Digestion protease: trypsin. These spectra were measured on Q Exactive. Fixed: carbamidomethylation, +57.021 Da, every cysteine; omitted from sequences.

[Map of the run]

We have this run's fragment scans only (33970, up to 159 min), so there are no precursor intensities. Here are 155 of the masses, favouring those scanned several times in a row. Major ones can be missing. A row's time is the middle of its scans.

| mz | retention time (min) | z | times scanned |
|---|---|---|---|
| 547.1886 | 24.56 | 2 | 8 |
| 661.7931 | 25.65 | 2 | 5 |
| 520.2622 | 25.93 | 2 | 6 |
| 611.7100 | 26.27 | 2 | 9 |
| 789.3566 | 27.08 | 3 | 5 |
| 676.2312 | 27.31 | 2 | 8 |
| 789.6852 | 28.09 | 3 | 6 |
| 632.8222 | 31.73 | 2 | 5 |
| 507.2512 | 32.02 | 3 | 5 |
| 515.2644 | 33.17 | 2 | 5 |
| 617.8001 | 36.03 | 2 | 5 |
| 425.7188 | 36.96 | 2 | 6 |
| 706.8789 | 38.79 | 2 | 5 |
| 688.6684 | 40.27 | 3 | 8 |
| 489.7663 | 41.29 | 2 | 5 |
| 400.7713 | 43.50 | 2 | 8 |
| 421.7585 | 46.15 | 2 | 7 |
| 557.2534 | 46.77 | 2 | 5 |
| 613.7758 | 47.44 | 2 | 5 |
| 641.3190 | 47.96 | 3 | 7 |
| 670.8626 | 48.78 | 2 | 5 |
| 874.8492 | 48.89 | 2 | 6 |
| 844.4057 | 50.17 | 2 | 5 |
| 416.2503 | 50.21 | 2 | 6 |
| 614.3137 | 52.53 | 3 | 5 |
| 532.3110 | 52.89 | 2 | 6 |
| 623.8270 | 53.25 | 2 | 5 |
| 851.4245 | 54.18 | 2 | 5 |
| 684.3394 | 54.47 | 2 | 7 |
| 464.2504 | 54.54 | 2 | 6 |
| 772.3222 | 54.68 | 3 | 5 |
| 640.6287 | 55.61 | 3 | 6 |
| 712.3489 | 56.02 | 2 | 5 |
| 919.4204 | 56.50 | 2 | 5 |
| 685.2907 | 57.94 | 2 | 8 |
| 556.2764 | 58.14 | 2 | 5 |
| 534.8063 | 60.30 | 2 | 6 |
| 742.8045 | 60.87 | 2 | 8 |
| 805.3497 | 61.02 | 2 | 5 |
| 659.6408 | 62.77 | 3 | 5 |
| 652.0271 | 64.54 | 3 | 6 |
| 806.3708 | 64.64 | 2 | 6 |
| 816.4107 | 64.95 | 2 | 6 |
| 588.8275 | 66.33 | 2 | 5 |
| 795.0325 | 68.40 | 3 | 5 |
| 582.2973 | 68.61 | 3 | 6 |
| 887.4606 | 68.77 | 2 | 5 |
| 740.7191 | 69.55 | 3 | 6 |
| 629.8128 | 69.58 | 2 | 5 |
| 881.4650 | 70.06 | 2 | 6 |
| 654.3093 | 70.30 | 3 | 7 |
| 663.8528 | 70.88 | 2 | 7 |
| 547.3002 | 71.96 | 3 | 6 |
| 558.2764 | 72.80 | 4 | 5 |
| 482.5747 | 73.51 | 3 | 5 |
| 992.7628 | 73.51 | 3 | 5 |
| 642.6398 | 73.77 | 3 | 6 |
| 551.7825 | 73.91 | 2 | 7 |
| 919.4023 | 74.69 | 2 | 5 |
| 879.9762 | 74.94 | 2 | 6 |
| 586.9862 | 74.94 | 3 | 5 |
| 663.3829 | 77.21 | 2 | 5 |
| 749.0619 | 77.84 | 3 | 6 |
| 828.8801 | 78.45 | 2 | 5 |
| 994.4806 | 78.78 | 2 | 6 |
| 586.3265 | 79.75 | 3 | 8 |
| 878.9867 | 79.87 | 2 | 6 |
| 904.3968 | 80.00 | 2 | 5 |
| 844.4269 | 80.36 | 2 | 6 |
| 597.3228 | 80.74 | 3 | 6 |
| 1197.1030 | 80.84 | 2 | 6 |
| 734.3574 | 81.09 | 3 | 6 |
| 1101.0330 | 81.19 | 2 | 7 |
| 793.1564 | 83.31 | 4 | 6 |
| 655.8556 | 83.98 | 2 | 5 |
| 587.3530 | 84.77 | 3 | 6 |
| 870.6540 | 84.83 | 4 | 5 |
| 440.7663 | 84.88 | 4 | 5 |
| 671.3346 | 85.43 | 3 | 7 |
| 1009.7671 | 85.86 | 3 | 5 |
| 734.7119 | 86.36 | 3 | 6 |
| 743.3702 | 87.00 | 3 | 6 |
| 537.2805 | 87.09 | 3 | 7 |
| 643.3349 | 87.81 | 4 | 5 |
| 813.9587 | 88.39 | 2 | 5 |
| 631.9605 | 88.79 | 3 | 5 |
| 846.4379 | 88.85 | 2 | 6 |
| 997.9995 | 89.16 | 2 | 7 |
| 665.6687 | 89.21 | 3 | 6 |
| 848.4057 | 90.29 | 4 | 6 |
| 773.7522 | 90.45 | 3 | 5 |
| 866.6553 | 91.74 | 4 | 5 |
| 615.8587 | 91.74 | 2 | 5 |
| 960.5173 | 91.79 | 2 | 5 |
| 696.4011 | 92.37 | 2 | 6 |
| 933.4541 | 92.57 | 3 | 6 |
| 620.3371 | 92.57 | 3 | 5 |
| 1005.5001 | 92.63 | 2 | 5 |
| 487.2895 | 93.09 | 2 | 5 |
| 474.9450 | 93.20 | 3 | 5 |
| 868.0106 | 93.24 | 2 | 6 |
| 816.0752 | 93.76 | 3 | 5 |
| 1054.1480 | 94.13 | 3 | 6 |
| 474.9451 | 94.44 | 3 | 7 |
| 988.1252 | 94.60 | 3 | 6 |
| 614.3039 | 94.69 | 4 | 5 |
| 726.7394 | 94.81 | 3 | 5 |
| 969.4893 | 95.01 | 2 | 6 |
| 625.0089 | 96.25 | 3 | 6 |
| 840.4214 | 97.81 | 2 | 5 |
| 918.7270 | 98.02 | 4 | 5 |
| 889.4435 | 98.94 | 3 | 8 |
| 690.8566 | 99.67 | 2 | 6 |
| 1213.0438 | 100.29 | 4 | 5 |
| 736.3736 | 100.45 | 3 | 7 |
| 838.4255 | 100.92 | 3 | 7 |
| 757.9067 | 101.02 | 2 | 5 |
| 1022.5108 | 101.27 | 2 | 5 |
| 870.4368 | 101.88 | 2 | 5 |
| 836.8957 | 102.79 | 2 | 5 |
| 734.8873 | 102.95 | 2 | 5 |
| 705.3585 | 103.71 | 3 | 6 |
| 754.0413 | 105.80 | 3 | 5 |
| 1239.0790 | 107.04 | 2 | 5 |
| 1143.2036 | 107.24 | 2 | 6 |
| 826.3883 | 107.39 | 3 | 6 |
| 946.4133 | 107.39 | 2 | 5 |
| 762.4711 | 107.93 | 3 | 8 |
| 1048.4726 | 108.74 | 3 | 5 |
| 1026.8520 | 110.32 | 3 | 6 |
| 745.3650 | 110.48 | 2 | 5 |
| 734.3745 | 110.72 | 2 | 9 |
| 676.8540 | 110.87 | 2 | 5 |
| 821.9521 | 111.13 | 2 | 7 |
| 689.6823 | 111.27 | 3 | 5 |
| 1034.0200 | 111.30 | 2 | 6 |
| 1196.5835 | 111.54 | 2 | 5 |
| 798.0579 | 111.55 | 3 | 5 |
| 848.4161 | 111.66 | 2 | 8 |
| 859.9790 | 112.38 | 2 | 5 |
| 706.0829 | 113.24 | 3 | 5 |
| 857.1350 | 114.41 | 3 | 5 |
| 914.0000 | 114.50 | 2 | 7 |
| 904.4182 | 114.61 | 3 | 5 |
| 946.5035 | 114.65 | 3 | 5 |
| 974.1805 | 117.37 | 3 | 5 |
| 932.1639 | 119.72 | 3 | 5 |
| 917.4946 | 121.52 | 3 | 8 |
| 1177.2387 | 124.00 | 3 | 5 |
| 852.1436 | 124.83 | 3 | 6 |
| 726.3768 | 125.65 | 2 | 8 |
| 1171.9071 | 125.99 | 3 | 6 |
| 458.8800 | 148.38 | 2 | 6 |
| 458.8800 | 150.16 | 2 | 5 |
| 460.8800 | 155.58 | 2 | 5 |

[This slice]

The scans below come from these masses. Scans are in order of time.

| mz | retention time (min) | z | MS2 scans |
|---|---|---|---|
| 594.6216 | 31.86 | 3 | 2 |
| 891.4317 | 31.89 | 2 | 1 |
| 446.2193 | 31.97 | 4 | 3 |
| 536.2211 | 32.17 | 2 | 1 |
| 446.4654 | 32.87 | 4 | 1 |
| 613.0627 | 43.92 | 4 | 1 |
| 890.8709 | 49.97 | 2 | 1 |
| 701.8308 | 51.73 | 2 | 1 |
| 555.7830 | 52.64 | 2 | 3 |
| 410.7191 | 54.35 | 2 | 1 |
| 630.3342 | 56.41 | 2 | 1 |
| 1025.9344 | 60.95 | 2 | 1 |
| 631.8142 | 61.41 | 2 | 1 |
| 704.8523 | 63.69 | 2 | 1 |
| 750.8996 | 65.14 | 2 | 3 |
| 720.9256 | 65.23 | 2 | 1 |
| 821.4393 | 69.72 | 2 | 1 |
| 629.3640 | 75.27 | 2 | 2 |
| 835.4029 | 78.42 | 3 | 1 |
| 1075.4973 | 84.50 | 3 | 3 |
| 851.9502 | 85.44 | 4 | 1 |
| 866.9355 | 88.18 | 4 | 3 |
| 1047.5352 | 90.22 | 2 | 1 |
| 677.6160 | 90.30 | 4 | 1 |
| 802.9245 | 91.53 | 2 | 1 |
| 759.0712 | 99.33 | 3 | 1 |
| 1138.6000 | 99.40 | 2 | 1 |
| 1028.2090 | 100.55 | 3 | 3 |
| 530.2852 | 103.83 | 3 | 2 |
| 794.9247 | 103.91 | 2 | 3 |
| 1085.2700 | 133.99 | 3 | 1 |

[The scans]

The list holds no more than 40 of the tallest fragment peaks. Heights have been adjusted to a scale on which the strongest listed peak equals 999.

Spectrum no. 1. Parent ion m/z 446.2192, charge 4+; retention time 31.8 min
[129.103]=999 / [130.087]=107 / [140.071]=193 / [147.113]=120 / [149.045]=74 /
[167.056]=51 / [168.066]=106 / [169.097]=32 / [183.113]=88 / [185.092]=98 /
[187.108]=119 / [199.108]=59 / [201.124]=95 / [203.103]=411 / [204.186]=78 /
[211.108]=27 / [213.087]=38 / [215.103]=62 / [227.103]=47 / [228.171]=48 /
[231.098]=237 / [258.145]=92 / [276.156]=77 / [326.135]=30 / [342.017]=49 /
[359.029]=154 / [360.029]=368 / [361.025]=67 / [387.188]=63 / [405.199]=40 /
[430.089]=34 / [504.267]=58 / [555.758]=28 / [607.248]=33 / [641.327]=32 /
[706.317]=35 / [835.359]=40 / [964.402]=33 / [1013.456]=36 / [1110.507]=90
Assigned peaks:
y1 +K 147.113
y2 +E 276.156
y3 +E 405.199
y3²⁺ 203.103
y4 +V 504.267
y5 +H 641.327
y8 +EEN 1013.456
y9 +P 1110.507
y9²⁺ 555.758
b2 +TE 231.098
y1-H2O 129.103
y1-NH3 130.087
y2-H2O 258.145
y3-H2O 387.188
b2-H2O 213.087
internal PEENH 607.248
internal PEENHV 706.317
Likeliest peptide: TEVDVKPEENHVEEK
Confidence: 99%

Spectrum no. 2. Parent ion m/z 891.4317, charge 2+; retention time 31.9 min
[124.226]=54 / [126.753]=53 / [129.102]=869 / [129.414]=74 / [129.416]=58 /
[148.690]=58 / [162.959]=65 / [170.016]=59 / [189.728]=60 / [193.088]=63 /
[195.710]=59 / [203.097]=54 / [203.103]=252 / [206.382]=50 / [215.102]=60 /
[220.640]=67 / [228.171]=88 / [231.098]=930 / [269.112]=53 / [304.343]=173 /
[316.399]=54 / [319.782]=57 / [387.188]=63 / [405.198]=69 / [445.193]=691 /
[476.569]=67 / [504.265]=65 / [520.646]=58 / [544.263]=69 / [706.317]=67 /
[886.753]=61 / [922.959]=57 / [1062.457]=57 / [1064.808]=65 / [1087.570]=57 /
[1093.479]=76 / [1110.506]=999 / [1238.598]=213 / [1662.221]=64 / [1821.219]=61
The same neutral mass as scan 1, in a different charge state and at about the same time. The peaks in common include that scan's b2, y3, y4 and y9.
Assigned peaks:
y3 +EEK 405.198
y4 +V 504.265
y9 1110.506
y10 +K 1238.598
b2 +TE 231.098
b4 +VD 445.193
b5 +V 544.263
y1-H2O 129.102
y3-H2O 387.188
y9-NH3 1093.479
a2 203.103
internal VD 215.102
internal VK 228.171
internal PEENHV 706.317
Likeliest peptide: TEVDVKPEENHVEEK
Confidence: 90%

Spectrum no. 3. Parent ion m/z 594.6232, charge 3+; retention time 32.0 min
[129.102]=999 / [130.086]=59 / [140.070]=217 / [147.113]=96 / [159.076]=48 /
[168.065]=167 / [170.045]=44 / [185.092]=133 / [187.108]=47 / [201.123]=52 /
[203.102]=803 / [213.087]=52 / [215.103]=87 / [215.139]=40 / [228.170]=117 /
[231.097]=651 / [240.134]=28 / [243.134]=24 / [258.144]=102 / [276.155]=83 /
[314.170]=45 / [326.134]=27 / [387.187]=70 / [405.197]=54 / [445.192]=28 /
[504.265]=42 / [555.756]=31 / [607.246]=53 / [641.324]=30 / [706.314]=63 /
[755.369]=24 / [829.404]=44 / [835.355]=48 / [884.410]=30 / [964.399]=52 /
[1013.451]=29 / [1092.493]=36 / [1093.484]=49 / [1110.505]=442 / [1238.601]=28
The same neutral mass as scan 1, at another charge and at about the same time. The peaks in common include scan 1's y2, y3, y3²⁺, y4, y5, y8, y9 and y9²⁺.
Assigned peaks:
y1 +K 147.113
y2 +E 276.155
y3 +E 405.197
y3²⁺ 203.102
y4 +V 504.265
y5 +H 641.324
y6 +N 755.369
y7 +E 884.410
y8 +E 1013.451
y9 +P 1110.505
y9²⁺ 555.756
y10 +K 1238.601
b2 +TE 231.097
b4 +VD 445.192
y1-H2O 129.102
y1-NH3 130.086
y2-H2O 258.144
y3-H2O 387.187
y9-H2O 1092.493
y9-NH3 1093.484
b2-H2O 213.087
internal VD-CO 187.108
internal VD 215.103
internal VK 228.170
internal VDV 314.170
internal PEENH 607.246
internal PEENHV 706.314
Likeliest peptide: TEVDVKPEENHVEEK
Confidence: 99%

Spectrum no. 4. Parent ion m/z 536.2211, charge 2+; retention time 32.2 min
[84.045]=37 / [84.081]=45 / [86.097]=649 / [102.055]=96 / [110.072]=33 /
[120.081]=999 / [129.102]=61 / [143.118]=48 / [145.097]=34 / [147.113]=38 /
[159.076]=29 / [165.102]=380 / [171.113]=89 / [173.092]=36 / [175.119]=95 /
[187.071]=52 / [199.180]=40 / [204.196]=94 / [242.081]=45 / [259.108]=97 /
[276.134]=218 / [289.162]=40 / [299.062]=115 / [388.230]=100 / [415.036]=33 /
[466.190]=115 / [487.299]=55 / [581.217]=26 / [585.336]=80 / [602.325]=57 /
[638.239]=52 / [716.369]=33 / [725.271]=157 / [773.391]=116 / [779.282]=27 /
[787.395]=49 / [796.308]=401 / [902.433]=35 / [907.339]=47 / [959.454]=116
Assigned peaks:
y1 +R 175.119
y3 +CM 466.190
y4 +D 581.217
y5 +G 638.239
y6 +S 725.271
y7 +A 796.308
b2 +FQ 276.134
y7-NH3 779.282
y8-NH3 907.339
b2-NH3 259.108
internal AS 159.076
immonium Q-NH3 84.045
immonium F 120.081
Likeliest peptide: FQASGDCMR
Confidence: 99%

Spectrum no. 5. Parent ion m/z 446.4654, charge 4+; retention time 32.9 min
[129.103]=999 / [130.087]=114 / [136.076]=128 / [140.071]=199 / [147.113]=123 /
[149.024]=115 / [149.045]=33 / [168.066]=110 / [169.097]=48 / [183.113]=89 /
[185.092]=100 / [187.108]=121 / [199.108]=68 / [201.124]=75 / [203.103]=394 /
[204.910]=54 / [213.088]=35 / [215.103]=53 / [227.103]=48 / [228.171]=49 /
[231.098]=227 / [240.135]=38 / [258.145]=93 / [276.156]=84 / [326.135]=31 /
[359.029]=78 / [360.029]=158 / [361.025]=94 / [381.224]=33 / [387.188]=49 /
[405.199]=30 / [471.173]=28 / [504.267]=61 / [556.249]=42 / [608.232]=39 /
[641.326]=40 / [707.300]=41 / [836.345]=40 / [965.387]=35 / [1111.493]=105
Against scan 2, this peptide measures about 0.98 Da heavier. The peaks in common include that scan's b2, y3 and y4. Moved by the same mass: that scan's y9 to 1111.493.
Assigned peaks:
y1 +K 147.113
y2 +E 276.156
y3 +E 405.199
y3²⁺ 203.103
y4 +V 504.267
y5 +H 641.326
y9 1111.493
y9²⁺ 556.249
b2 +TE 231.098
y1-H2O 129.103
y1-NH3 130.087
y2-H2O 258.145
y3-H2O 387.188
b2-H2O 213.088
internal PEEN(+0.98) 471.173
internal PEEN(+0.98)H 608.232
internal PEEN(+0.98)HV 707.300
Likeliest peptide: TEVDVKPEEN(+0.98)HVEEK
Confidence: 90%

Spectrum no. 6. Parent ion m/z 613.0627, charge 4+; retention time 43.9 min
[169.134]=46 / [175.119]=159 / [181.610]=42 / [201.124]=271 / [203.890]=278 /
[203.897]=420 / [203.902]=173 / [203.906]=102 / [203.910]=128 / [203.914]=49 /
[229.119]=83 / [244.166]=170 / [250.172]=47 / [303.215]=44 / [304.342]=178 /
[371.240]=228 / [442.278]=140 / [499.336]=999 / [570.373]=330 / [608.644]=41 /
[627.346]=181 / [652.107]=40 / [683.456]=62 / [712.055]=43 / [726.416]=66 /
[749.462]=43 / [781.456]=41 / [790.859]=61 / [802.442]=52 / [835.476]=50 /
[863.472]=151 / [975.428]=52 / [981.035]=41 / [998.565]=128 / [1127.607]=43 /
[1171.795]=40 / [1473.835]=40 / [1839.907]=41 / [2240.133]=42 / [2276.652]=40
Assigned peaks:
y2 +RK 303.215
y4 +PV 499.336
y4²⁺ 250.172
y5 +A 570.373
y6 +L 683.456
b5 627.346
b6 +V 726.416
b7 +H 863.472
b13²⁺ 790.859
y7-NH3 781.456
a7 835.476
Likeliest peptide: LRDIEVHCQEEGNADLAPVRK
Confidence: 90%

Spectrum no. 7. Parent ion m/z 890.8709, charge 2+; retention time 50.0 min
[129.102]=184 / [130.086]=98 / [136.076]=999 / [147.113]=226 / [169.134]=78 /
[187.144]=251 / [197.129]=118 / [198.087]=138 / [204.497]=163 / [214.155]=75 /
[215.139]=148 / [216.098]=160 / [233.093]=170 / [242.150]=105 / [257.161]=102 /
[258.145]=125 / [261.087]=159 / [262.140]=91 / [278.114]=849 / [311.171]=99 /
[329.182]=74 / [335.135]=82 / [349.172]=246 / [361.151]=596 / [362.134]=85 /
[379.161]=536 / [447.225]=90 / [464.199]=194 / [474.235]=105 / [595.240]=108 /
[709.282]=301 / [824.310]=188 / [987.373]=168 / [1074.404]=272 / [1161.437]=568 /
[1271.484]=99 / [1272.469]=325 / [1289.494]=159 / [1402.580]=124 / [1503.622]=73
Assigned peaks:
y1 +K 147.113
y2 +D 262.140
y3 +S 349.172
y4 +D 464.199
y5 +M 595.240
y6 +N 709.282
y7 +D 824.310
y8 +Y 987.373
y9 +S 1074.404
y10 +S 1161.437
y11 +Q 1289.494
y12 +L 1402.580
y13 +T 1503.622
b2 +YN 278.114
b3 +T 379.161
y1-H2O 129.102
y1-NH3 130.086
y11-H2O 1271.484
y11-NH3 1272.469
b2-NH3 261.087
b3-H2O 361.151
b3-NH3 362.134
b4-H2O 474.235
internal TL-CO 187.144
internal TL-H2O 197.129
internal NT-H2O 198.087
internal LQ-CO 214.155
internal TL 215.139
internal NT 216.098
internal LQ 242.150
internal NTL-H2O 311.171
internal NTL 329.182
immonium Y 136.076
Likeliest peptide: YNTLQSSYDNMDSDK
Confidence: 75%
Alternatives: anything else (25%)

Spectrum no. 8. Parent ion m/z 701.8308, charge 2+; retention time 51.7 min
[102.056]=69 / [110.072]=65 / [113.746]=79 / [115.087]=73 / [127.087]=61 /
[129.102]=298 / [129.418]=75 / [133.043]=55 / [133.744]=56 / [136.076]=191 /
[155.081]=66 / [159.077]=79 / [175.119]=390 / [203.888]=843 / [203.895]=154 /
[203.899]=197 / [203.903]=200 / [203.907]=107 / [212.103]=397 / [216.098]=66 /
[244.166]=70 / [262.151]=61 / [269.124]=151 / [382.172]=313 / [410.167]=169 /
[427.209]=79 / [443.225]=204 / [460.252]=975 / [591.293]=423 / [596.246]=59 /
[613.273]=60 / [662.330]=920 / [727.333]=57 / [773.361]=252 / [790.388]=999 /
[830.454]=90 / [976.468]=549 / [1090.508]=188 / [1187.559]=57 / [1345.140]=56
Assigned peaks:
y1 +R 175.119
y2 +S 262.151
y4 +PT 460.252
y5 +M 591.293
y6 +A 662.330
y7 +Q 790.388
y8 +W 976.468
y9 +N 1090.508
y10 +P 1187.559
b2 +TG 159.077
b3 +G 216.098
b6 +PNW 613.273
y4-NH3 443.225
y7-NH3 773.361
b5-NH3 410.167
b6-NH3 596.246
internal GP-CO 127.087
internal GP 155.081
internal PN 212.103
internal GPN 269.124
Likeliest peptide: TGGPNWQAMPTSR
Confidence: 99%

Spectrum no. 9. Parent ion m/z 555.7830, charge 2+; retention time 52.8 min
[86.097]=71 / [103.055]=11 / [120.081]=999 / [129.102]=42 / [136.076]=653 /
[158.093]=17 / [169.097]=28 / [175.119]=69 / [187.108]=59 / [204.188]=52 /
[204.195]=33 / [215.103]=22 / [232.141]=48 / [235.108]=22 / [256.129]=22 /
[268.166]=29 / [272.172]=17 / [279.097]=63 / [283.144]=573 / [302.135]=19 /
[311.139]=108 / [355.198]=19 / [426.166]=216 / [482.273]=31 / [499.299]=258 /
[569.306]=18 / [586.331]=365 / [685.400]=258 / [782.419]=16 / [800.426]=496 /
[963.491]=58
Assigned peaks:
y1 +R 175.119
y2 +G 232.141
y5 +PAV 499.299
y6 +S 586.331
y7 +V 685.400
y8 +D 800.426
y9 +Y 963.491
b2 +FY 311.139
b3 +D 426.166
y1-NH3 158.093
y5-NH3 482.273
y6-NH3 569.306
y8-H2O 782.419
a2 283.144
internal PA 169.097
internal VS 187.108
internal DV 215.103
internal SPA 256.129
internal PAV 268.166
internal YD 279.097
internal DVS 302.135
internal VSPA 355.198
immonium F 120.081
immonium Y 136.076
Likeliest peptide: FYDVSPAVGR
Confidence: 99%

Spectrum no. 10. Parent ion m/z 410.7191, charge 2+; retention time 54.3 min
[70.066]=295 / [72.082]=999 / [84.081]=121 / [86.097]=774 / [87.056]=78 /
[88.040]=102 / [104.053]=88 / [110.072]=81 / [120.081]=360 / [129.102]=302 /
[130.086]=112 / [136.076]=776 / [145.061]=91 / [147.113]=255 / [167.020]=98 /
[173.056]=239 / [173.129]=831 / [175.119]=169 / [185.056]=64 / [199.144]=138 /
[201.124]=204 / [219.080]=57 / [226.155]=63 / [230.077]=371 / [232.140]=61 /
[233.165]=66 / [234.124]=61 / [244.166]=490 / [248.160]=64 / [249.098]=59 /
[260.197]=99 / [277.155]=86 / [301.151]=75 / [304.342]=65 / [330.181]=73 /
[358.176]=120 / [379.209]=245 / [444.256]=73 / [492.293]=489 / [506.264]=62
Assigned peaks:
y1 +R 175.119
y2 +G 232.140
y3 +F 379.209
y4 +L 492.293
b2 +DG 173.056
b3 +G 230.077
a1 88.040
a2 145.061
immonium V 72.082
immonium L/I 86.097
immonium F 120.081
Likeliest peptide: DGGVLFGR
Confidence: 99%

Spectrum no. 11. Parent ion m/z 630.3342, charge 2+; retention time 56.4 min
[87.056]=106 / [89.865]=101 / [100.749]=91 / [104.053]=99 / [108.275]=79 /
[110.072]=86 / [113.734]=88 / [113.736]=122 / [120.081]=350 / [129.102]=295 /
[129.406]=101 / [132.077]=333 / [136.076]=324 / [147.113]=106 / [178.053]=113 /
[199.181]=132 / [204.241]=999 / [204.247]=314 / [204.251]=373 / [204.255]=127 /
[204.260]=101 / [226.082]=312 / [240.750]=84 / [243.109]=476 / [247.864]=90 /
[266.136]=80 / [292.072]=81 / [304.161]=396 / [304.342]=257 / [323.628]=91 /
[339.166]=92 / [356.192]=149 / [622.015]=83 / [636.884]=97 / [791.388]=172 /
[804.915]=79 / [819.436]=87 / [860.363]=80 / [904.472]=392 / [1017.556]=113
Assigned peaks:
y2 +ER 304.161
y7 791.388
y8 +L 904.472
y9 +I 1017.556
b2 +NQ 243.109
b3 +I 356.192
b2-NH3 226.082
b3-NH3 339.166
a1 87.056
Likeliest peptide: NQILALSTDER
Confidence: 90%

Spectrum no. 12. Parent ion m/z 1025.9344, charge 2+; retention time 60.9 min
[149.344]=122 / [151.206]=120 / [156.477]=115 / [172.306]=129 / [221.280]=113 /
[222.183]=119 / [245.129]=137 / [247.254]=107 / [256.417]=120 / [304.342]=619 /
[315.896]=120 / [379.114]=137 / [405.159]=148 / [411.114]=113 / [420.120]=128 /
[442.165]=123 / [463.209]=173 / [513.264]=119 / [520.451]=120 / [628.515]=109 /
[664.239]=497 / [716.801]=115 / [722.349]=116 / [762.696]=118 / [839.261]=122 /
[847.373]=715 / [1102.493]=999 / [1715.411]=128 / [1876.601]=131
Assigned peaks:
y3 +CQR 463.209
y7 847.373
y10 +PGT 1102.493
internal PFC 405.159
internal CSGD 420.120
internal PFCSGD 664.239
Likeliest peptide: DGLPFCSGDPGTPATDCQR
Confidence: 60%
Alternatives: anything else (40%)

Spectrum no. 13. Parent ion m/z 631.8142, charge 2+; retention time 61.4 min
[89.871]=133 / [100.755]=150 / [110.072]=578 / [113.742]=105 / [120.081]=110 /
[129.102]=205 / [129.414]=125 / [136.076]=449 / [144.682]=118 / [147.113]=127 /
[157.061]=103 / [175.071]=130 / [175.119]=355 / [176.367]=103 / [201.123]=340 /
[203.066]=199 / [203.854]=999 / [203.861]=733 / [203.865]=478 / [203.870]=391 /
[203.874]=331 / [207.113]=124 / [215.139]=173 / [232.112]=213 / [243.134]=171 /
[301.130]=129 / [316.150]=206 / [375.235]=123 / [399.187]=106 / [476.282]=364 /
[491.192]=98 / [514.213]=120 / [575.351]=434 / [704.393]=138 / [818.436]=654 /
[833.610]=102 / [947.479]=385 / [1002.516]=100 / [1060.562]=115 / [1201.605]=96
Assigned peaks:
y1 +R 175.119
y3 +SL 375.235
y4 +T 476.282
y5 +V 575.351
y6 +E 704.393
y7 +N 818.436
y8 +E 947.479
y9 +L 1060.562
b2 +SD 203.066
b3 +L 316.150
a2 175.071
Likeliest peptide: SDLENEVTSLR
Confidence: 99%

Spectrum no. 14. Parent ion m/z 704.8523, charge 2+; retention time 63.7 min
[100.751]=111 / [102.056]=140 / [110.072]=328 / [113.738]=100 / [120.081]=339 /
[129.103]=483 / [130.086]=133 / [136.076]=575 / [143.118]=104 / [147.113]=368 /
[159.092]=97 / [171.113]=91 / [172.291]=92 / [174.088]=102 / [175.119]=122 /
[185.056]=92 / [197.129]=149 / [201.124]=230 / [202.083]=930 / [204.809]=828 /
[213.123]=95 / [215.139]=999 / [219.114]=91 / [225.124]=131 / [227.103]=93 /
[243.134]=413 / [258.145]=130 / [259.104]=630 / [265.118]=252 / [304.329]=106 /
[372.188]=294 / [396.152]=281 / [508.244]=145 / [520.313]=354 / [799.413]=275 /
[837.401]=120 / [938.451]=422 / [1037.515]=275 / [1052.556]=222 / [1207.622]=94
Assigned peaks:
y1 +K 147.113
y4 +TME 508.244
y7 +TVE 837.401
y8 +T 938.451
y9 +V 1037.515
y11 +GL 1207.622
b2 +NS 202.083
b3 +G 259.104
b4 +L 372.188
y1-H2O 129.103
y1-NH3 130.086
y2-H2O 258.145
b2-NH3 185.056
a2 174.088
immonium E 102.056
Likeliest peptide: NSGLVTTVETMEK
Confidence: 99%

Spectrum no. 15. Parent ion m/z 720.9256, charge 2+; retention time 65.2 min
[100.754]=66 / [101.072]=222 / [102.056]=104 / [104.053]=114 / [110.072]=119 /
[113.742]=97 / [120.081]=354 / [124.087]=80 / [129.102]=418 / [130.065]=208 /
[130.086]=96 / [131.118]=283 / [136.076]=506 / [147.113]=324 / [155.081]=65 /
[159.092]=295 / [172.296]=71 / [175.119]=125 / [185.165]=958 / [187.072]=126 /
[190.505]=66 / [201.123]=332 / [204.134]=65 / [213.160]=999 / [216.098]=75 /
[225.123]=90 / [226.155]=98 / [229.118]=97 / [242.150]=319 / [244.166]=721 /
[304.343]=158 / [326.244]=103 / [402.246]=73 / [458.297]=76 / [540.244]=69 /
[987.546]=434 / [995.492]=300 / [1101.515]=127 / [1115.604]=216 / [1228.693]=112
Assigned peaks:
y1 +K 147.113
y2 +P 244.166
y4 +TL 458.297
y9 987.546
y10 +Q 1115.604
y11 +L 1228.693
b2 +LV 213.160
b3 +L 326.244
y1-H2O 129.102
y1-NH3 130.086
y2-H2O 226.155
a2 185.165
internal QS 216.098
internal LQ 242.150
immonium Q 101.072
Likeliest peptide: LVLQSNNLTTLPK
Confidence: 99%

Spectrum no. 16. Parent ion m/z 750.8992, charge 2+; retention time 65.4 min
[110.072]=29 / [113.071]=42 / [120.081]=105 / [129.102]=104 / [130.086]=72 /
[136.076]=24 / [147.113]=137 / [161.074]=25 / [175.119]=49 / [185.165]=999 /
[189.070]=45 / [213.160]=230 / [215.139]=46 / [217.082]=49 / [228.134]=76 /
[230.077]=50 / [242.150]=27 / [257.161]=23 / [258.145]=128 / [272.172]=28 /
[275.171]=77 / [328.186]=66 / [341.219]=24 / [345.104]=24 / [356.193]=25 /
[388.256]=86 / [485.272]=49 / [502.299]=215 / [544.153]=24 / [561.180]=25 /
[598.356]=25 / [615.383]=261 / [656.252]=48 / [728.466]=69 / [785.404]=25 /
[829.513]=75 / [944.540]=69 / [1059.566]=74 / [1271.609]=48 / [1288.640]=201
Assigned peaks:
y1 +K 147.113
y2 +Q 275.171
y3 +L 388.256
y4 +N 502.299
y5 +L 615.383
y6 +I 728.466
y7 +T 829.513
y8 +D 944.540
y9 +D 1059.566
y11 +DN 1288.640
b2 +LV 213.160
b3 +D 328.186
y1-H2O 129.102
y1-NH3 130.086
y2-H2O 257.161
y2-NH3 258.145
y4-NH3 485.272
y5-NH3 598.356
y11-NH3 1271.609
a2 185.165
internal TI 215.139
internal DT 217.082
internal LN 228.134
internal DN 230.077
internal LQ 242.150
internal ILN 341.219
internal DND 345.104
internal NLQ 356.193
Likeliest peptide: LVDNDDTILNLQK
Confidence: 99%

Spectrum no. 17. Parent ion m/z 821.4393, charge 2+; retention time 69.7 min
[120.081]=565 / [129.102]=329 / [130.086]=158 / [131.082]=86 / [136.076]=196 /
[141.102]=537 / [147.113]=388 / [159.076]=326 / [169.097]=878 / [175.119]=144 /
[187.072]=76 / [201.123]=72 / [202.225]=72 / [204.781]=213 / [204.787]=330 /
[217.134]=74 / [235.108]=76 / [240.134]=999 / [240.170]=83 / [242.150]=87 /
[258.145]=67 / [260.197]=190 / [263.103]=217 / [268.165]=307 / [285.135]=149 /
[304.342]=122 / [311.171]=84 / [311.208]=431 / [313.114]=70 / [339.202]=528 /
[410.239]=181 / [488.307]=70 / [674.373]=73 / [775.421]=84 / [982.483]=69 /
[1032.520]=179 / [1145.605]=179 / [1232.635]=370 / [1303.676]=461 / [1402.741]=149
Assigned peaks:
y1 +K 147.113
y2 +L 260.197
y4 +EV 488.307
y6 +GE 674.373
y7 +T 775.421
y9 +QE 1032.520
y10 +L 1145.605
y11 +S 1232.635
y12 +A 1303.676
y13 +V 1402.741
b2 +AP 169.097
b3 +A 240.134
b4 +V 339.202
b5 +A 410.239
y1-H2O 129.102
y1-NH3 130.086
a2 141.102
a4 311.208
internal AS-CO 131.082
internal AS 159.076
internal GE 187.072
internal SL 201.123
internal LQ 242.150
internal VAS 258.145
internal PAV 268.165
Likeliest peptide: APAVASLQETGEEVLK
Confidence: 99%

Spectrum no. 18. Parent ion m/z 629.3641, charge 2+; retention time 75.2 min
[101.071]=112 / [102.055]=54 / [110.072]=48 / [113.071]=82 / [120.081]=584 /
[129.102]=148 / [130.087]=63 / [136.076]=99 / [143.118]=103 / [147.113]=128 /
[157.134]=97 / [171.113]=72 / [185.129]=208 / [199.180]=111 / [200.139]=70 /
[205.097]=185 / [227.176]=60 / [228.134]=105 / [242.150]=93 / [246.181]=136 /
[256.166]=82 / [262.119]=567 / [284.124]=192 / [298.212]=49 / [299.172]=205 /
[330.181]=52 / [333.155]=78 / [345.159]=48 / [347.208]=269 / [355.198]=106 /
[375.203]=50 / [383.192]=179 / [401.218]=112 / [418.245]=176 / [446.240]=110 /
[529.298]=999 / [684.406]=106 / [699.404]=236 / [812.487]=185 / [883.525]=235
Assigned peaks:
y1 +K 147.113
y2 +V 246.181
y5 +PGE 529.298
y7 +AV 699.404
y8 +I 812.487
y9 +A 883.525
b2 +FG 205.097
b3 +G 262.119
b4 +L 375.203
b5 +A 446.240
y1-H2O 129.102
y1-NH3 130.087
a4 347.208
a5 418.245
internal GL-CO 143.118
internal LA-CO 157.134
internal GL 171.113
internal LA 185.129
internal GGL 228.134
internal GLA 242.150
internal AIA 256.166
internal PGE 284.124
internal LAI 298.212
internal GGLA 299.172
internal VPGE 383.192
immonium E 102.055
immonium F 120.081
Likeliest peptide: FGGLAIAVPGEVK
Confidence: 99%

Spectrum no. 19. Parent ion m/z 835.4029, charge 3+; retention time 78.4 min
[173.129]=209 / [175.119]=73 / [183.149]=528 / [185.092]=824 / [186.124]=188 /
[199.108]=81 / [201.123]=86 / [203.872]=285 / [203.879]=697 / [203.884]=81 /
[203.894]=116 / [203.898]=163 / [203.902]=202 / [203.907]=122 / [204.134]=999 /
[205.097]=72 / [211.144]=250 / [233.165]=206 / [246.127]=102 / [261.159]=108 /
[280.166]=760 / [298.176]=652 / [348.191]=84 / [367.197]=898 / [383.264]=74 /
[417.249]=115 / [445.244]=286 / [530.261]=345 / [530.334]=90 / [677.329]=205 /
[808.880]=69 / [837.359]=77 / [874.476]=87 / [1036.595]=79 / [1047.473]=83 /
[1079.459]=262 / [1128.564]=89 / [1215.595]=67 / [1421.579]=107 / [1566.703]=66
Assigned peaks:
y2 +GK 204.134
y3 +Y 367.197
y4 +Y 530.261
y5 +F 677.329
y6 +C 837.359
y8 +NQ 1079.459
y16²⁺ 1047.473
b2 +IP 211.144
b3 +S 298.176
y2-H2O 186.124
b3-H2O 280.166
a2 183.149
internal SL-CO 173.129
internal PS 185.092
internal SL 201.123
internal LF-CO 233.165
internal LF 261.159
internal SLF 348.191
internal PSLF 445.244
Likeliest peptide: IPSLFLQERPEDNQCFYYGK
Confidence: 90%

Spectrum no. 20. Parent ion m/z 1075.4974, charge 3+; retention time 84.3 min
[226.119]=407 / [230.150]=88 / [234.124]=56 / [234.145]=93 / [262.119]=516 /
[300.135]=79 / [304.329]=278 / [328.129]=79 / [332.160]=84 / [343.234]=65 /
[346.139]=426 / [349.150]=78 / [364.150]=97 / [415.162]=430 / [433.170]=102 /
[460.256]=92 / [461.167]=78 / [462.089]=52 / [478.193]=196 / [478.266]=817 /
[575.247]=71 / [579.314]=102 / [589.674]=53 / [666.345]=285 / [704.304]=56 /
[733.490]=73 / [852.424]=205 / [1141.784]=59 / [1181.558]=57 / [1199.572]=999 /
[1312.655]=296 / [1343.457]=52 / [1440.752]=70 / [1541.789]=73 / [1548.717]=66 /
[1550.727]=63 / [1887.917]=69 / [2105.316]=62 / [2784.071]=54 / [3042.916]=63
Assigned peaks:
y2 +SK 234.145
y4 +PF 478.266
y5 +T 579.314
y6 +S 666.345
y7 +W 852.424
y10 +PSY 1199.572
y11 +L 1312.655
y12 +K 1440.752
y13 +T 1541.789
b3 +ESF 364.150
b4 +N 478.193
b5 +P 575.247
y4-H2O 460.256
y10-H2O 1181.558
b3-H2O 346.139
b4-NH3 461.167
internal PQ 226.119
internal TK 230.150
internal FN-CO 234.124
internal FN 262.119
internal PFS 332.160
internal TKL 343.234
internal SFN 349.150
Likeliest peptide: ESFNPQGGTTGFDESETKLPSYWSTPFSK
Confidence: 90%

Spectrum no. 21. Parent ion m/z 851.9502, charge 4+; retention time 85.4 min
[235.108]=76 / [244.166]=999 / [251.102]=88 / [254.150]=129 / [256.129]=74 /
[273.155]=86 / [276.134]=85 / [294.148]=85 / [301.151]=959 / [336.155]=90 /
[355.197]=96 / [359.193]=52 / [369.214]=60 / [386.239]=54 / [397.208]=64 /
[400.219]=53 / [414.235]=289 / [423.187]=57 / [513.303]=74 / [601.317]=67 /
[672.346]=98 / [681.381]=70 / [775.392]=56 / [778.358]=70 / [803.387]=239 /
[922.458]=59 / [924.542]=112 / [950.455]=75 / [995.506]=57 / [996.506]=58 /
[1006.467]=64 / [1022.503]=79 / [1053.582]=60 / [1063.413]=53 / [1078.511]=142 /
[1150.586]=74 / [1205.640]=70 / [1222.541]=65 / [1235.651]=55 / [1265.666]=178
Assigned peaks:
y2 +PK 244.166
y3 +D 359.193
y5 +LE 601.317
y8 +PLL 924.542
y9 +E 1053.582
y11 +PD 1265.666
y22²⁺ 1235.651
b3 +SNV 301.151
b4 +L 414.235
b5 +V 513.303
b4-NH3 397.208
a3 273.155
a4 386.239
internal AY 235.108
internal YS 251.102
internal TAY 336.155
internal SPLG 355.197
internal TAYS 423.187
internal PLLLED 681.381
Likeliest peptide: SNVLVTAYSPLGSPDRPWAKPDEPLLLEDPK
Confidence: 90%
Likely also present: FRAPEAMFQPSFLGMESAGIHETTYNSIM(+15.99)K, charge 4, m/z 852.40; its peaks: y2 294.148, b6 672.346, b7 803.387, b8 950.455, b9 1078.511

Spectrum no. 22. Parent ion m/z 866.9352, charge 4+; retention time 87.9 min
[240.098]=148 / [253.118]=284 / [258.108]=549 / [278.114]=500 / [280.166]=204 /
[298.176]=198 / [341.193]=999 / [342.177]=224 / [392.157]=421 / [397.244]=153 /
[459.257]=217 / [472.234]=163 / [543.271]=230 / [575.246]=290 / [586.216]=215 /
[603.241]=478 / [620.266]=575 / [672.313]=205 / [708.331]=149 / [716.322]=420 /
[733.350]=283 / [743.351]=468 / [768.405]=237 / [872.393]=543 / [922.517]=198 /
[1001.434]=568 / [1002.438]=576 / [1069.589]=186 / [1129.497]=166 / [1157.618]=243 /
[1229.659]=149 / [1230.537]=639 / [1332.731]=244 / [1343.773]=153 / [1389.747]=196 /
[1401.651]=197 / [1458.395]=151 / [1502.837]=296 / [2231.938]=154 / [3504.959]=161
Assigned peaks:
y3 +HGK 341.193
y4 +M 472.234
y5 +A 543.271
y6 +E 672.313
y7 +A 743.351
y8 +E 872.393
y9 +E 1001.434
y10 +Q 1129.497
y11 +T 1230.537
b5 620.266
b6 +I 733.350
b5-NH3 603.241
b6-NH3 716.322
internal QE-H2O 240.098
internal QE 258.108
internal YN 278.114
internal PTV-H2O 280.166
internal PTV 298.176
internal NNI 342.177
internal YNN 392.157
internal PTVV 397.244
y9 isotope 1002.438
Likeliest peptide: LDYNNIPTVVFSHPPIGTVGLTQEEAEAMHGK
Confidence: 90%

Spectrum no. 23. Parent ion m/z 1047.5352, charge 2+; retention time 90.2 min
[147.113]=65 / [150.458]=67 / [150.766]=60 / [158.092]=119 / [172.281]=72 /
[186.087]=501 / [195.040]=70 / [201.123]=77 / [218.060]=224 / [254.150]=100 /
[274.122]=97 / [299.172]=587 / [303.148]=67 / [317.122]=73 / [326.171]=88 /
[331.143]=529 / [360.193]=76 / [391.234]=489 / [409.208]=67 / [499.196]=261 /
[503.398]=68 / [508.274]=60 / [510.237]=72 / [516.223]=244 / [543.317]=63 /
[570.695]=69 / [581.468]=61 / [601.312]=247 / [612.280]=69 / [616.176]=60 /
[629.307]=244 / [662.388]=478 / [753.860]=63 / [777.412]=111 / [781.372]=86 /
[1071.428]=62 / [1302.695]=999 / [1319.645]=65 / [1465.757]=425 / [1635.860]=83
Assigned peaks:
y1 +K 147.113
y3 +PF 391.234
y6 +GTL 662.388
y7 +D 777.412
y12 1302.695
y13 +Y 1465.757
y15 +GI 1635.860
b2 +NA 186.087
b3 +L 299.172
b5 +CG 516.223
b6 +I 629.307
b5-NH3 499.196
b6-NH3 612.280
a2 158.092
a6 601.312
internal VT 201.123
internal CG 218.060
internal LC 274.122
internal PEV 326.171
internal LCG 331.143
Likeliest peptide: NALCGIYPEVTVDGTLPFK
Confidence: 99%

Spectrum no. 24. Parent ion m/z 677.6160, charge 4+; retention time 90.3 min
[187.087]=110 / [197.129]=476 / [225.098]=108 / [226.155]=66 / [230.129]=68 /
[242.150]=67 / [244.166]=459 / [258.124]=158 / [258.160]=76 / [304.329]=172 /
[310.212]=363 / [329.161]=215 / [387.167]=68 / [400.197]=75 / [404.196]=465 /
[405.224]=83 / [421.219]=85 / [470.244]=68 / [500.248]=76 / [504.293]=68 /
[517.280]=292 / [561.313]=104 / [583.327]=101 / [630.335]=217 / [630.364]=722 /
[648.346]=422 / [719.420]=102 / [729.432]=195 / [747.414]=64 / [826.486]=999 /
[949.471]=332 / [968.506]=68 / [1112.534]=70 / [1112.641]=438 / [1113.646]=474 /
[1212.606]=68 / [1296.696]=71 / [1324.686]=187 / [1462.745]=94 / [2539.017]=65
Assigned peaks:
y2 +PK 244.166
y3 +C 404.196
y4 +I 517.280
y5 +I 630.364
y6 +V 729.432
y7 +P 826.486
b3 +RTF 405.224
b4 +V 504.293
b5 +G 561.313
b6 +S 648.346
b7 +V 747.414
b9 +SD 949.471
b10 +Y 1112.534
b12 +VL 1324.686
y2-H2O 226.155
y3-NH3 387.167
y4-NH3 500.248
b6-H2O 630.335
a7 719.420
a12 1296.696
internal PV 197.129
internal HS 225.098
internal PVI 310.212
internal HSPV 421.219
internal PVIIC 583.327
Likeliest peptide: RTFVGSVSDYVLHHSPVPVIICPK
Confidence: 99%

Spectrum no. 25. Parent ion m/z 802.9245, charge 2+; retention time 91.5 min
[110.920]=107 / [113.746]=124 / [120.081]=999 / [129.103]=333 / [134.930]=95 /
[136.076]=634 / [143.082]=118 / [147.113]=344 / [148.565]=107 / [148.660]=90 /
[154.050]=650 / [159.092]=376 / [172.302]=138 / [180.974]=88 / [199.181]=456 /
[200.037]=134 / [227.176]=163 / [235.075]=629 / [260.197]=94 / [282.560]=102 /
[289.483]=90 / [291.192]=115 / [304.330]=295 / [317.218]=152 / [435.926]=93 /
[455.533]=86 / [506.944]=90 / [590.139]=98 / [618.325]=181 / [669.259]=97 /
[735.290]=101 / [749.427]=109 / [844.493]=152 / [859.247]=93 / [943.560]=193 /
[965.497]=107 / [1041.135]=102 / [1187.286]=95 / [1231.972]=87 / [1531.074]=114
Assigned peaks:
y1 +K 147.113
y2 +L 260.197
y3 +G 317.218
y5 +WD 618.325
y7 +II 844.493
y8 +V 943.560
b2 +SM(+15.99) 235.075
y1-H2O 129.103
immonium W 159.092
Likeliest peptide: SM(+15.99)VDNVVIIWDGLK
Confidence: 99%

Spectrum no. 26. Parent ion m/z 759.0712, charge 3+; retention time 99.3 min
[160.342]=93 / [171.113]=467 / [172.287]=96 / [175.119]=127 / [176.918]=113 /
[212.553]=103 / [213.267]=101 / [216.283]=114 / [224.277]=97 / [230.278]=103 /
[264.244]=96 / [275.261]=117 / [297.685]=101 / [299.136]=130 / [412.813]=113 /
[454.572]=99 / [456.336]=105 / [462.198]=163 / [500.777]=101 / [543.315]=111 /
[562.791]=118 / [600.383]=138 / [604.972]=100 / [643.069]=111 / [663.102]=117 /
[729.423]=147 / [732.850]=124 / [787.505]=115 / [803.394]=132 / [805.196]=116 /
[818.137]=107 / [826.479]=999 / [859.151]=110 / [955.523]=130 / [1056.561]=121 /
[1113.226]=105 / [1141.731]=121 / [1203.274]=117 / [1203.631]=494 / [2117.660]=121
Assigned peaks:
y1 +R 175.119
y5 600.383
y6 +E 729.423
y7 +P 826.479
y8 +E 955.523
y9 +T 1056.561
y10 +F 1203.631
b2 +GI 171.113
internal PSN 299.136
internal PSNY 462.198
Likeliest peptide: GIVPSNYLEVFTEPEVQVVR
Confidence: 90%

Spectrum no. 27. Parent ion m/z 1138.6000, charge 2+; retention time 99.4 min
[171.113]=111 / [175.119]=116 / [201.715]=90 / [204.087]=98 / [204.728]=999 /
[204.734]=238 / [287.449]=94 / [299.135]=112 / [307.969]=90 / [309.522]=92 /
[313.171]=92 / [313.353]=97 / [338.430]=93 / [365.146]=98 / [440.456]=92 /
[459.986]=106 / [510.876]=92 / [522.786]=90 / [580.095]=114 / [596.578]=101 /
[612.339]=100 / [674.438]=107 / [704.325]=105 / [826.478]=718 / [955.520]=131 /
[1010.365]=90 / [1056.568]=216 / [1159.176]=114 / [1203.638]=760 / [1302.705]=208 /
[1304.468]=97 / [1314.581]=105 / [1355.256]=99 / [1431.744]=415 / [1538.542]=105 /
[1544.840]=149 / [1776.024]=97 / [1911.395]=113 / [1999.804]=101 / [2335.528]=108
Assigned peaks:
y1 +R 175.119
y7 826.478
y8 +E 955.520
y9 +T 1056.568
y10 +F 1203.638
y11 +V 1302.705
y12 +E 1431.744
y13 +L 1544.840
b2 +GI 171.113
internal PSN 299.135
internal SNY 365.146
internal PSNYLE 704.325
Likeliest peptide: GIVPSNYLEVFTEPEVQVVR as its M+1 isotope
Confidence: 50%
Alternatives: GIVPSN(+0.98)YLEVFTEPEVQVVR (35%)

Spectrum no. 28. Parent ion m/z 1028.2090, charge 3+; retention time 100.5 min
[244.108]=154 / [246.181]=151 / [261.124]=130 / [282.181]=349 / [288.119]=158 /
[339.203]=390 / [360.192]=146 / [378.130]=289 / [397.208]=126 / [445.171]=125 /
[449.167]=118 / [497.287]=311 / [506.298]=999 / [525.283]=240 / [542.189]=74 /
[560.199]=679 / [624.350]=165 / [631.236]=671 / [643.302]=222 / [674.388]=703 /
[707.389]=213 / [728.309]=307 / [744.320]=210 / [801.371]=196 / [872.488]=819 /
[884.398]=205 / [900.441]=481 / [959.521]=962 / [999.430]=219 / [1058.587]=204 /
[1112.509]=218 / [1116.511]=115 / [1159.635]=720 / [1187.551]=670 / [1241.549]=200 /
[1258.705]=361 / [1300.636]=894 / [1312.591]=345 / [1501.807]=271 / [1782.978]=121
Assigned peaks:
y2 +VK 246.181
y4 +PY 506.298
y6 +PA 674.388
y8 +PT 872.488
y9 +S 959.521
y10 +V 1058.587
y11 +T 1159.635
y12 +V 1258.705
y14 +GW 1501.807
y17 +PAL 1782.978
b5 643.302
b7 +SA 801.371
b8 +V 900.441
b10 +SE 1116.511
b11 +A 1187.551
b12 +I 1300.636
internal GW 244.108
internal PY 261.124
internal AIP 282.181
internal SEA 288.119
internal PALG 339.203
internal PYV 360.192
internal PALGW 525.283
internal PALGWV 624.350
Likeliest peptide: MFNHLSAVSEAIPALGWVTVSPTPAPYVK
Confidence: 99%

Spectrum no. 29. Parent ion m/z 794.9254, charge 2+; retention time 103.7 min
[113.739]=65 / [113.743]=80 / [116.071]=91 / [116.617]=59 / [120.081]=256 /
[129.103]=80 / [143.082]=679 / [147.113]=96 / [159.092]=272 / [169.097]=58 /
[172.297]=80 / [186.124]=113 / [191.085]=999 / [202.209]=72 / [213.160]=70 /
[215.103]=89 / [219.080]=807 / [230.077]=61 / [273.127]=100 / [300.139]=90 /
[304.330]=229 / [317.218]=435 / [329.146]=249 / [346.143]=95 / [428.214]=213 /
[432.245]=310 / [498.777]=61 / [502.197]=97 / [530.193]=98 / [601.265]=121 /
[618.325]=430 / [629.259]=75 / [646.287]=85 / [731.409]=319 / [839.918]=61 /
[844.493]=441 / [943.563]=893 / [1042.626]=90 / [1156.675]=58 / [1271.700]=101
Against scan 25, the neutral mass is about 16.00 Da lighter. The peaks in common include that scan's y1, y3, y5, y7 and y8. Moved by the same mass: scan 25's b2 to 219.080.
Assigned peaks:
y1 +K 147.113
y3 +GL 317.218
y4 +D 432.245
y5 +W 618.325
y6 +I 731.409
y7 +I 844.493
y8 +V 943.563
y9 +V 1042.626
y10 +N 1156.675
y11 +D 1271.700
b2 +SM 219.080
b6 646.287
y1-H2O 129.103
b3-H2O 300.139
b5-NH3 530.193
b6-NH3 629.259
a2 191.085
internal VI 213.160
internal VD 215.103
internal DN 230.077
internal VDN 329.146
internal MVD 346.143
internal VDNV 428.214
immonium W 159.092
Likeliest peptide: SMVDNVVIIWDGLK
Confidence: 99%

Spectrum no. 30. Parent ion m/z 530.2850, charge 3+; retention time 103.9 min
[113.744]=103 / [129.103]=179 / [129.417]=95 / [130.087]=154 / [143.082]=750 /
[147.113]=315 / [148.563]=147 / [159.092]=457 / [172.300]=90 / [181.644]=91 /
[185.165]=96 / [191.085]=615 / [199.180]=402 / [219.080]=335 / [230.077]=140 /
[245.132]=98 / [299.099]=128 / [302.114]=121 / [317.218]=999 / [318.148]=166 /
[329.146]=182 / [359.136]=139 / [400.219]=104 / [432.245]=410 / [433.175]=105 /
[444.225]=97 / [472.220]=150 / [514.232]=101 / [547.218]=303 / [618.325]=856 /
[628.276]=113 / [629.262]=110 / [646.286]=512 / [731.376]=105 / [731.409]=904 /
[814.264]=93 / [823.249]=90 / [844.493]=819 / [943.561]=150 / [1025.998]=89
Same neutral mass as scan 29, in a different charge state and at about the same time. The peaks in common include that scan's b6, y1, y3, y4, y5, y6, y7 and y8.
Assigned peaks:
y1 +K 147.113
y3 +GL 317.218
y4 +D 432.245
y5 +W 618.325
y6 +I 731.409
y7 +I 844.493
y8 +V 943.561
b2 +SM 219.080
b3 +V 318.148
b4 +D 433.175
b5 +N 547.218
b6 +V 646.286
y1-H2O 129.103
y1-NH3 130.087
b6-H2O 628.276
b6-NH3 629.262
a2 191.085
internal DN 230.077
internal WD 302.114
internal VDN 329.146
internal WDG 359.136
internal IWDG 472.220
immonium W 159.092
Likeliest peptide: SMVDNVVIIWDGLK
Confidence: 99%

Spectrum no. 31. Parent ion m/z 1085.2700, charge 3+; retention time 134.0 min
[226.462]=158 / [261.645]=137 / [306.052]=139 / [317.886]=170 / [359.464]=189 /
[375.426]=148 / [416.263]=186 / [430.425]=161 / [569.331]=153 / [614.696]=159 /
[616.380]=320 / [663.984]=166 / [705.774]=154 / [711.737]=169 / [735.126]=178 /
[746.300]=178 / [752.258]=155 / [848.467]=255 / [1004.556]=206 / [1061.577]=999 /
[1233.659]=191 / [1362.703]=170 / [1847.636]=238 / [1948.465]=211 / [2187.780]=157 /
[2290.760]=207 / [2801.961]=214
Assigned peaks:
y3 +IQR 416.263
y5 +SL 616.380
y7 +MT 848.467
y9 +GV 1004.556
y10 +G 1061.577
y12 +TA 1233.659
y13 +E 1362.703
Likeliest peptide: SEAVADLLLLDVAPLSLGIETAGGVMTSLIQR as its M+1 isotope
Confidence: 60%
Alternatives: anything else (40%)

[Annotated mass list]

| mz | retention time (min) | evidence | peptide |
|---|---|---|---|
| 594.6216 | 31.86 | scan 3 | TEVDVKPEENHVEEK |
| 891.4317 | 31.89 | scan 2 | TEVDVKPEENHVEEK |
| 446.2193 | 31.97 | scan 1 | TEVDVKPEENHVEEK |
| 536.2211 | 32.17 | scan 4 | FQASGDCMR |
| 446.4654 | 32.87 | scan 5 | TEVDVKPEEN(+0.98)HVEEK |
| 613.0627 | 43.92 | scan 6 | LRDIEVHCQEEGNADLAPVRK |
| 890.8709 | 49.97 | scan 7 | YNTLQSSYDNMDSDK (uncertain) |
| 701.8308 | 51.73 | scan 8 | TGGPNWQAMPTSR |
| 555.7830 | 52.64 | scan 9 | FYDVSPAVGR |
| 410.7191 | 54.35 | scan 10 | DGGVLFGR |
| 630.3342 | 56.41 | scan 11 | NQILALSTDER |
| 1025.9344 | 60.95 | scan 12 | DGLPFCSGDPGTPATDCQR (uncertain) |
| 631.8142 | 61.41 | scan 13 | SDLENEVTSLR |
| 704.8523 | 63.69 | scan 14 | NSGLVTTVETMEK |
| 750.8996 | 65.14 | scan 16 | LVDNDDTILNLQK |
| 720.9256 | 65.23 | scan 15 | LVLQSNNLTTLPK |
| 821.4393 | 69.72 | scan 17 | APAVASLQETGEEVLK |
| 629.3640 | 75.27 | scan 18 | FGGLAIAVPGEVK |
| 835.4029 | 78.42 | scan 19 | IPSLFLQERPEDNQCFYYGK |
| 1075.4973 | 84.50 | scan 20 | ESFNPQGGTTGFDESETKLPSYWSTPFSK |
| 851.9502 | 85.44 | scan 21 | SNVLVTAYSPLGSPDRPWAKPDEPLLLEDPK |
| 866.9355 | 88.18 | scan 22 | LDYNNIPTVVFSHPPIGTVGLTQEEAEAMHGK |
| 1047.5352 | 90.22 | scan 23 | NALCGIYPEVTVDGTLPFK |
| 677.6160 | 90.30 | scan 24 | RTFVGSVSDYVLHHSPVPVIICPK |
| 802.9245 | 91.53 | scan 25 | SM(+15.99)VDNVVIIWDGLK |
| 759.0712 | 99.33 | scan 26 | GIVPSNYLEVFTEPEVQVVR |
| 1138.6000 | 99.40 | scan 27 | GIVPSNYLEVFTEPEVQVVR as its M+1 isotope (uncertain) |
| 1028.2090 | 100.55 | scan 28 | MFNHLSAVSEAIPALGWVTVSPTPAPYVK |
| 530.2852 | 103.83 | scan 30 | SMVDNVVIIWDGLK |
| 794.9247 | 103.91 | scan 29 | SMVDNVVIIWDGLK |
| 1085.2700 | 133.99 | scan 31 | SEAVADLLLLDVAPLSLGIETAGGVMTSLIQR as its M+1 isotope (uncertain) |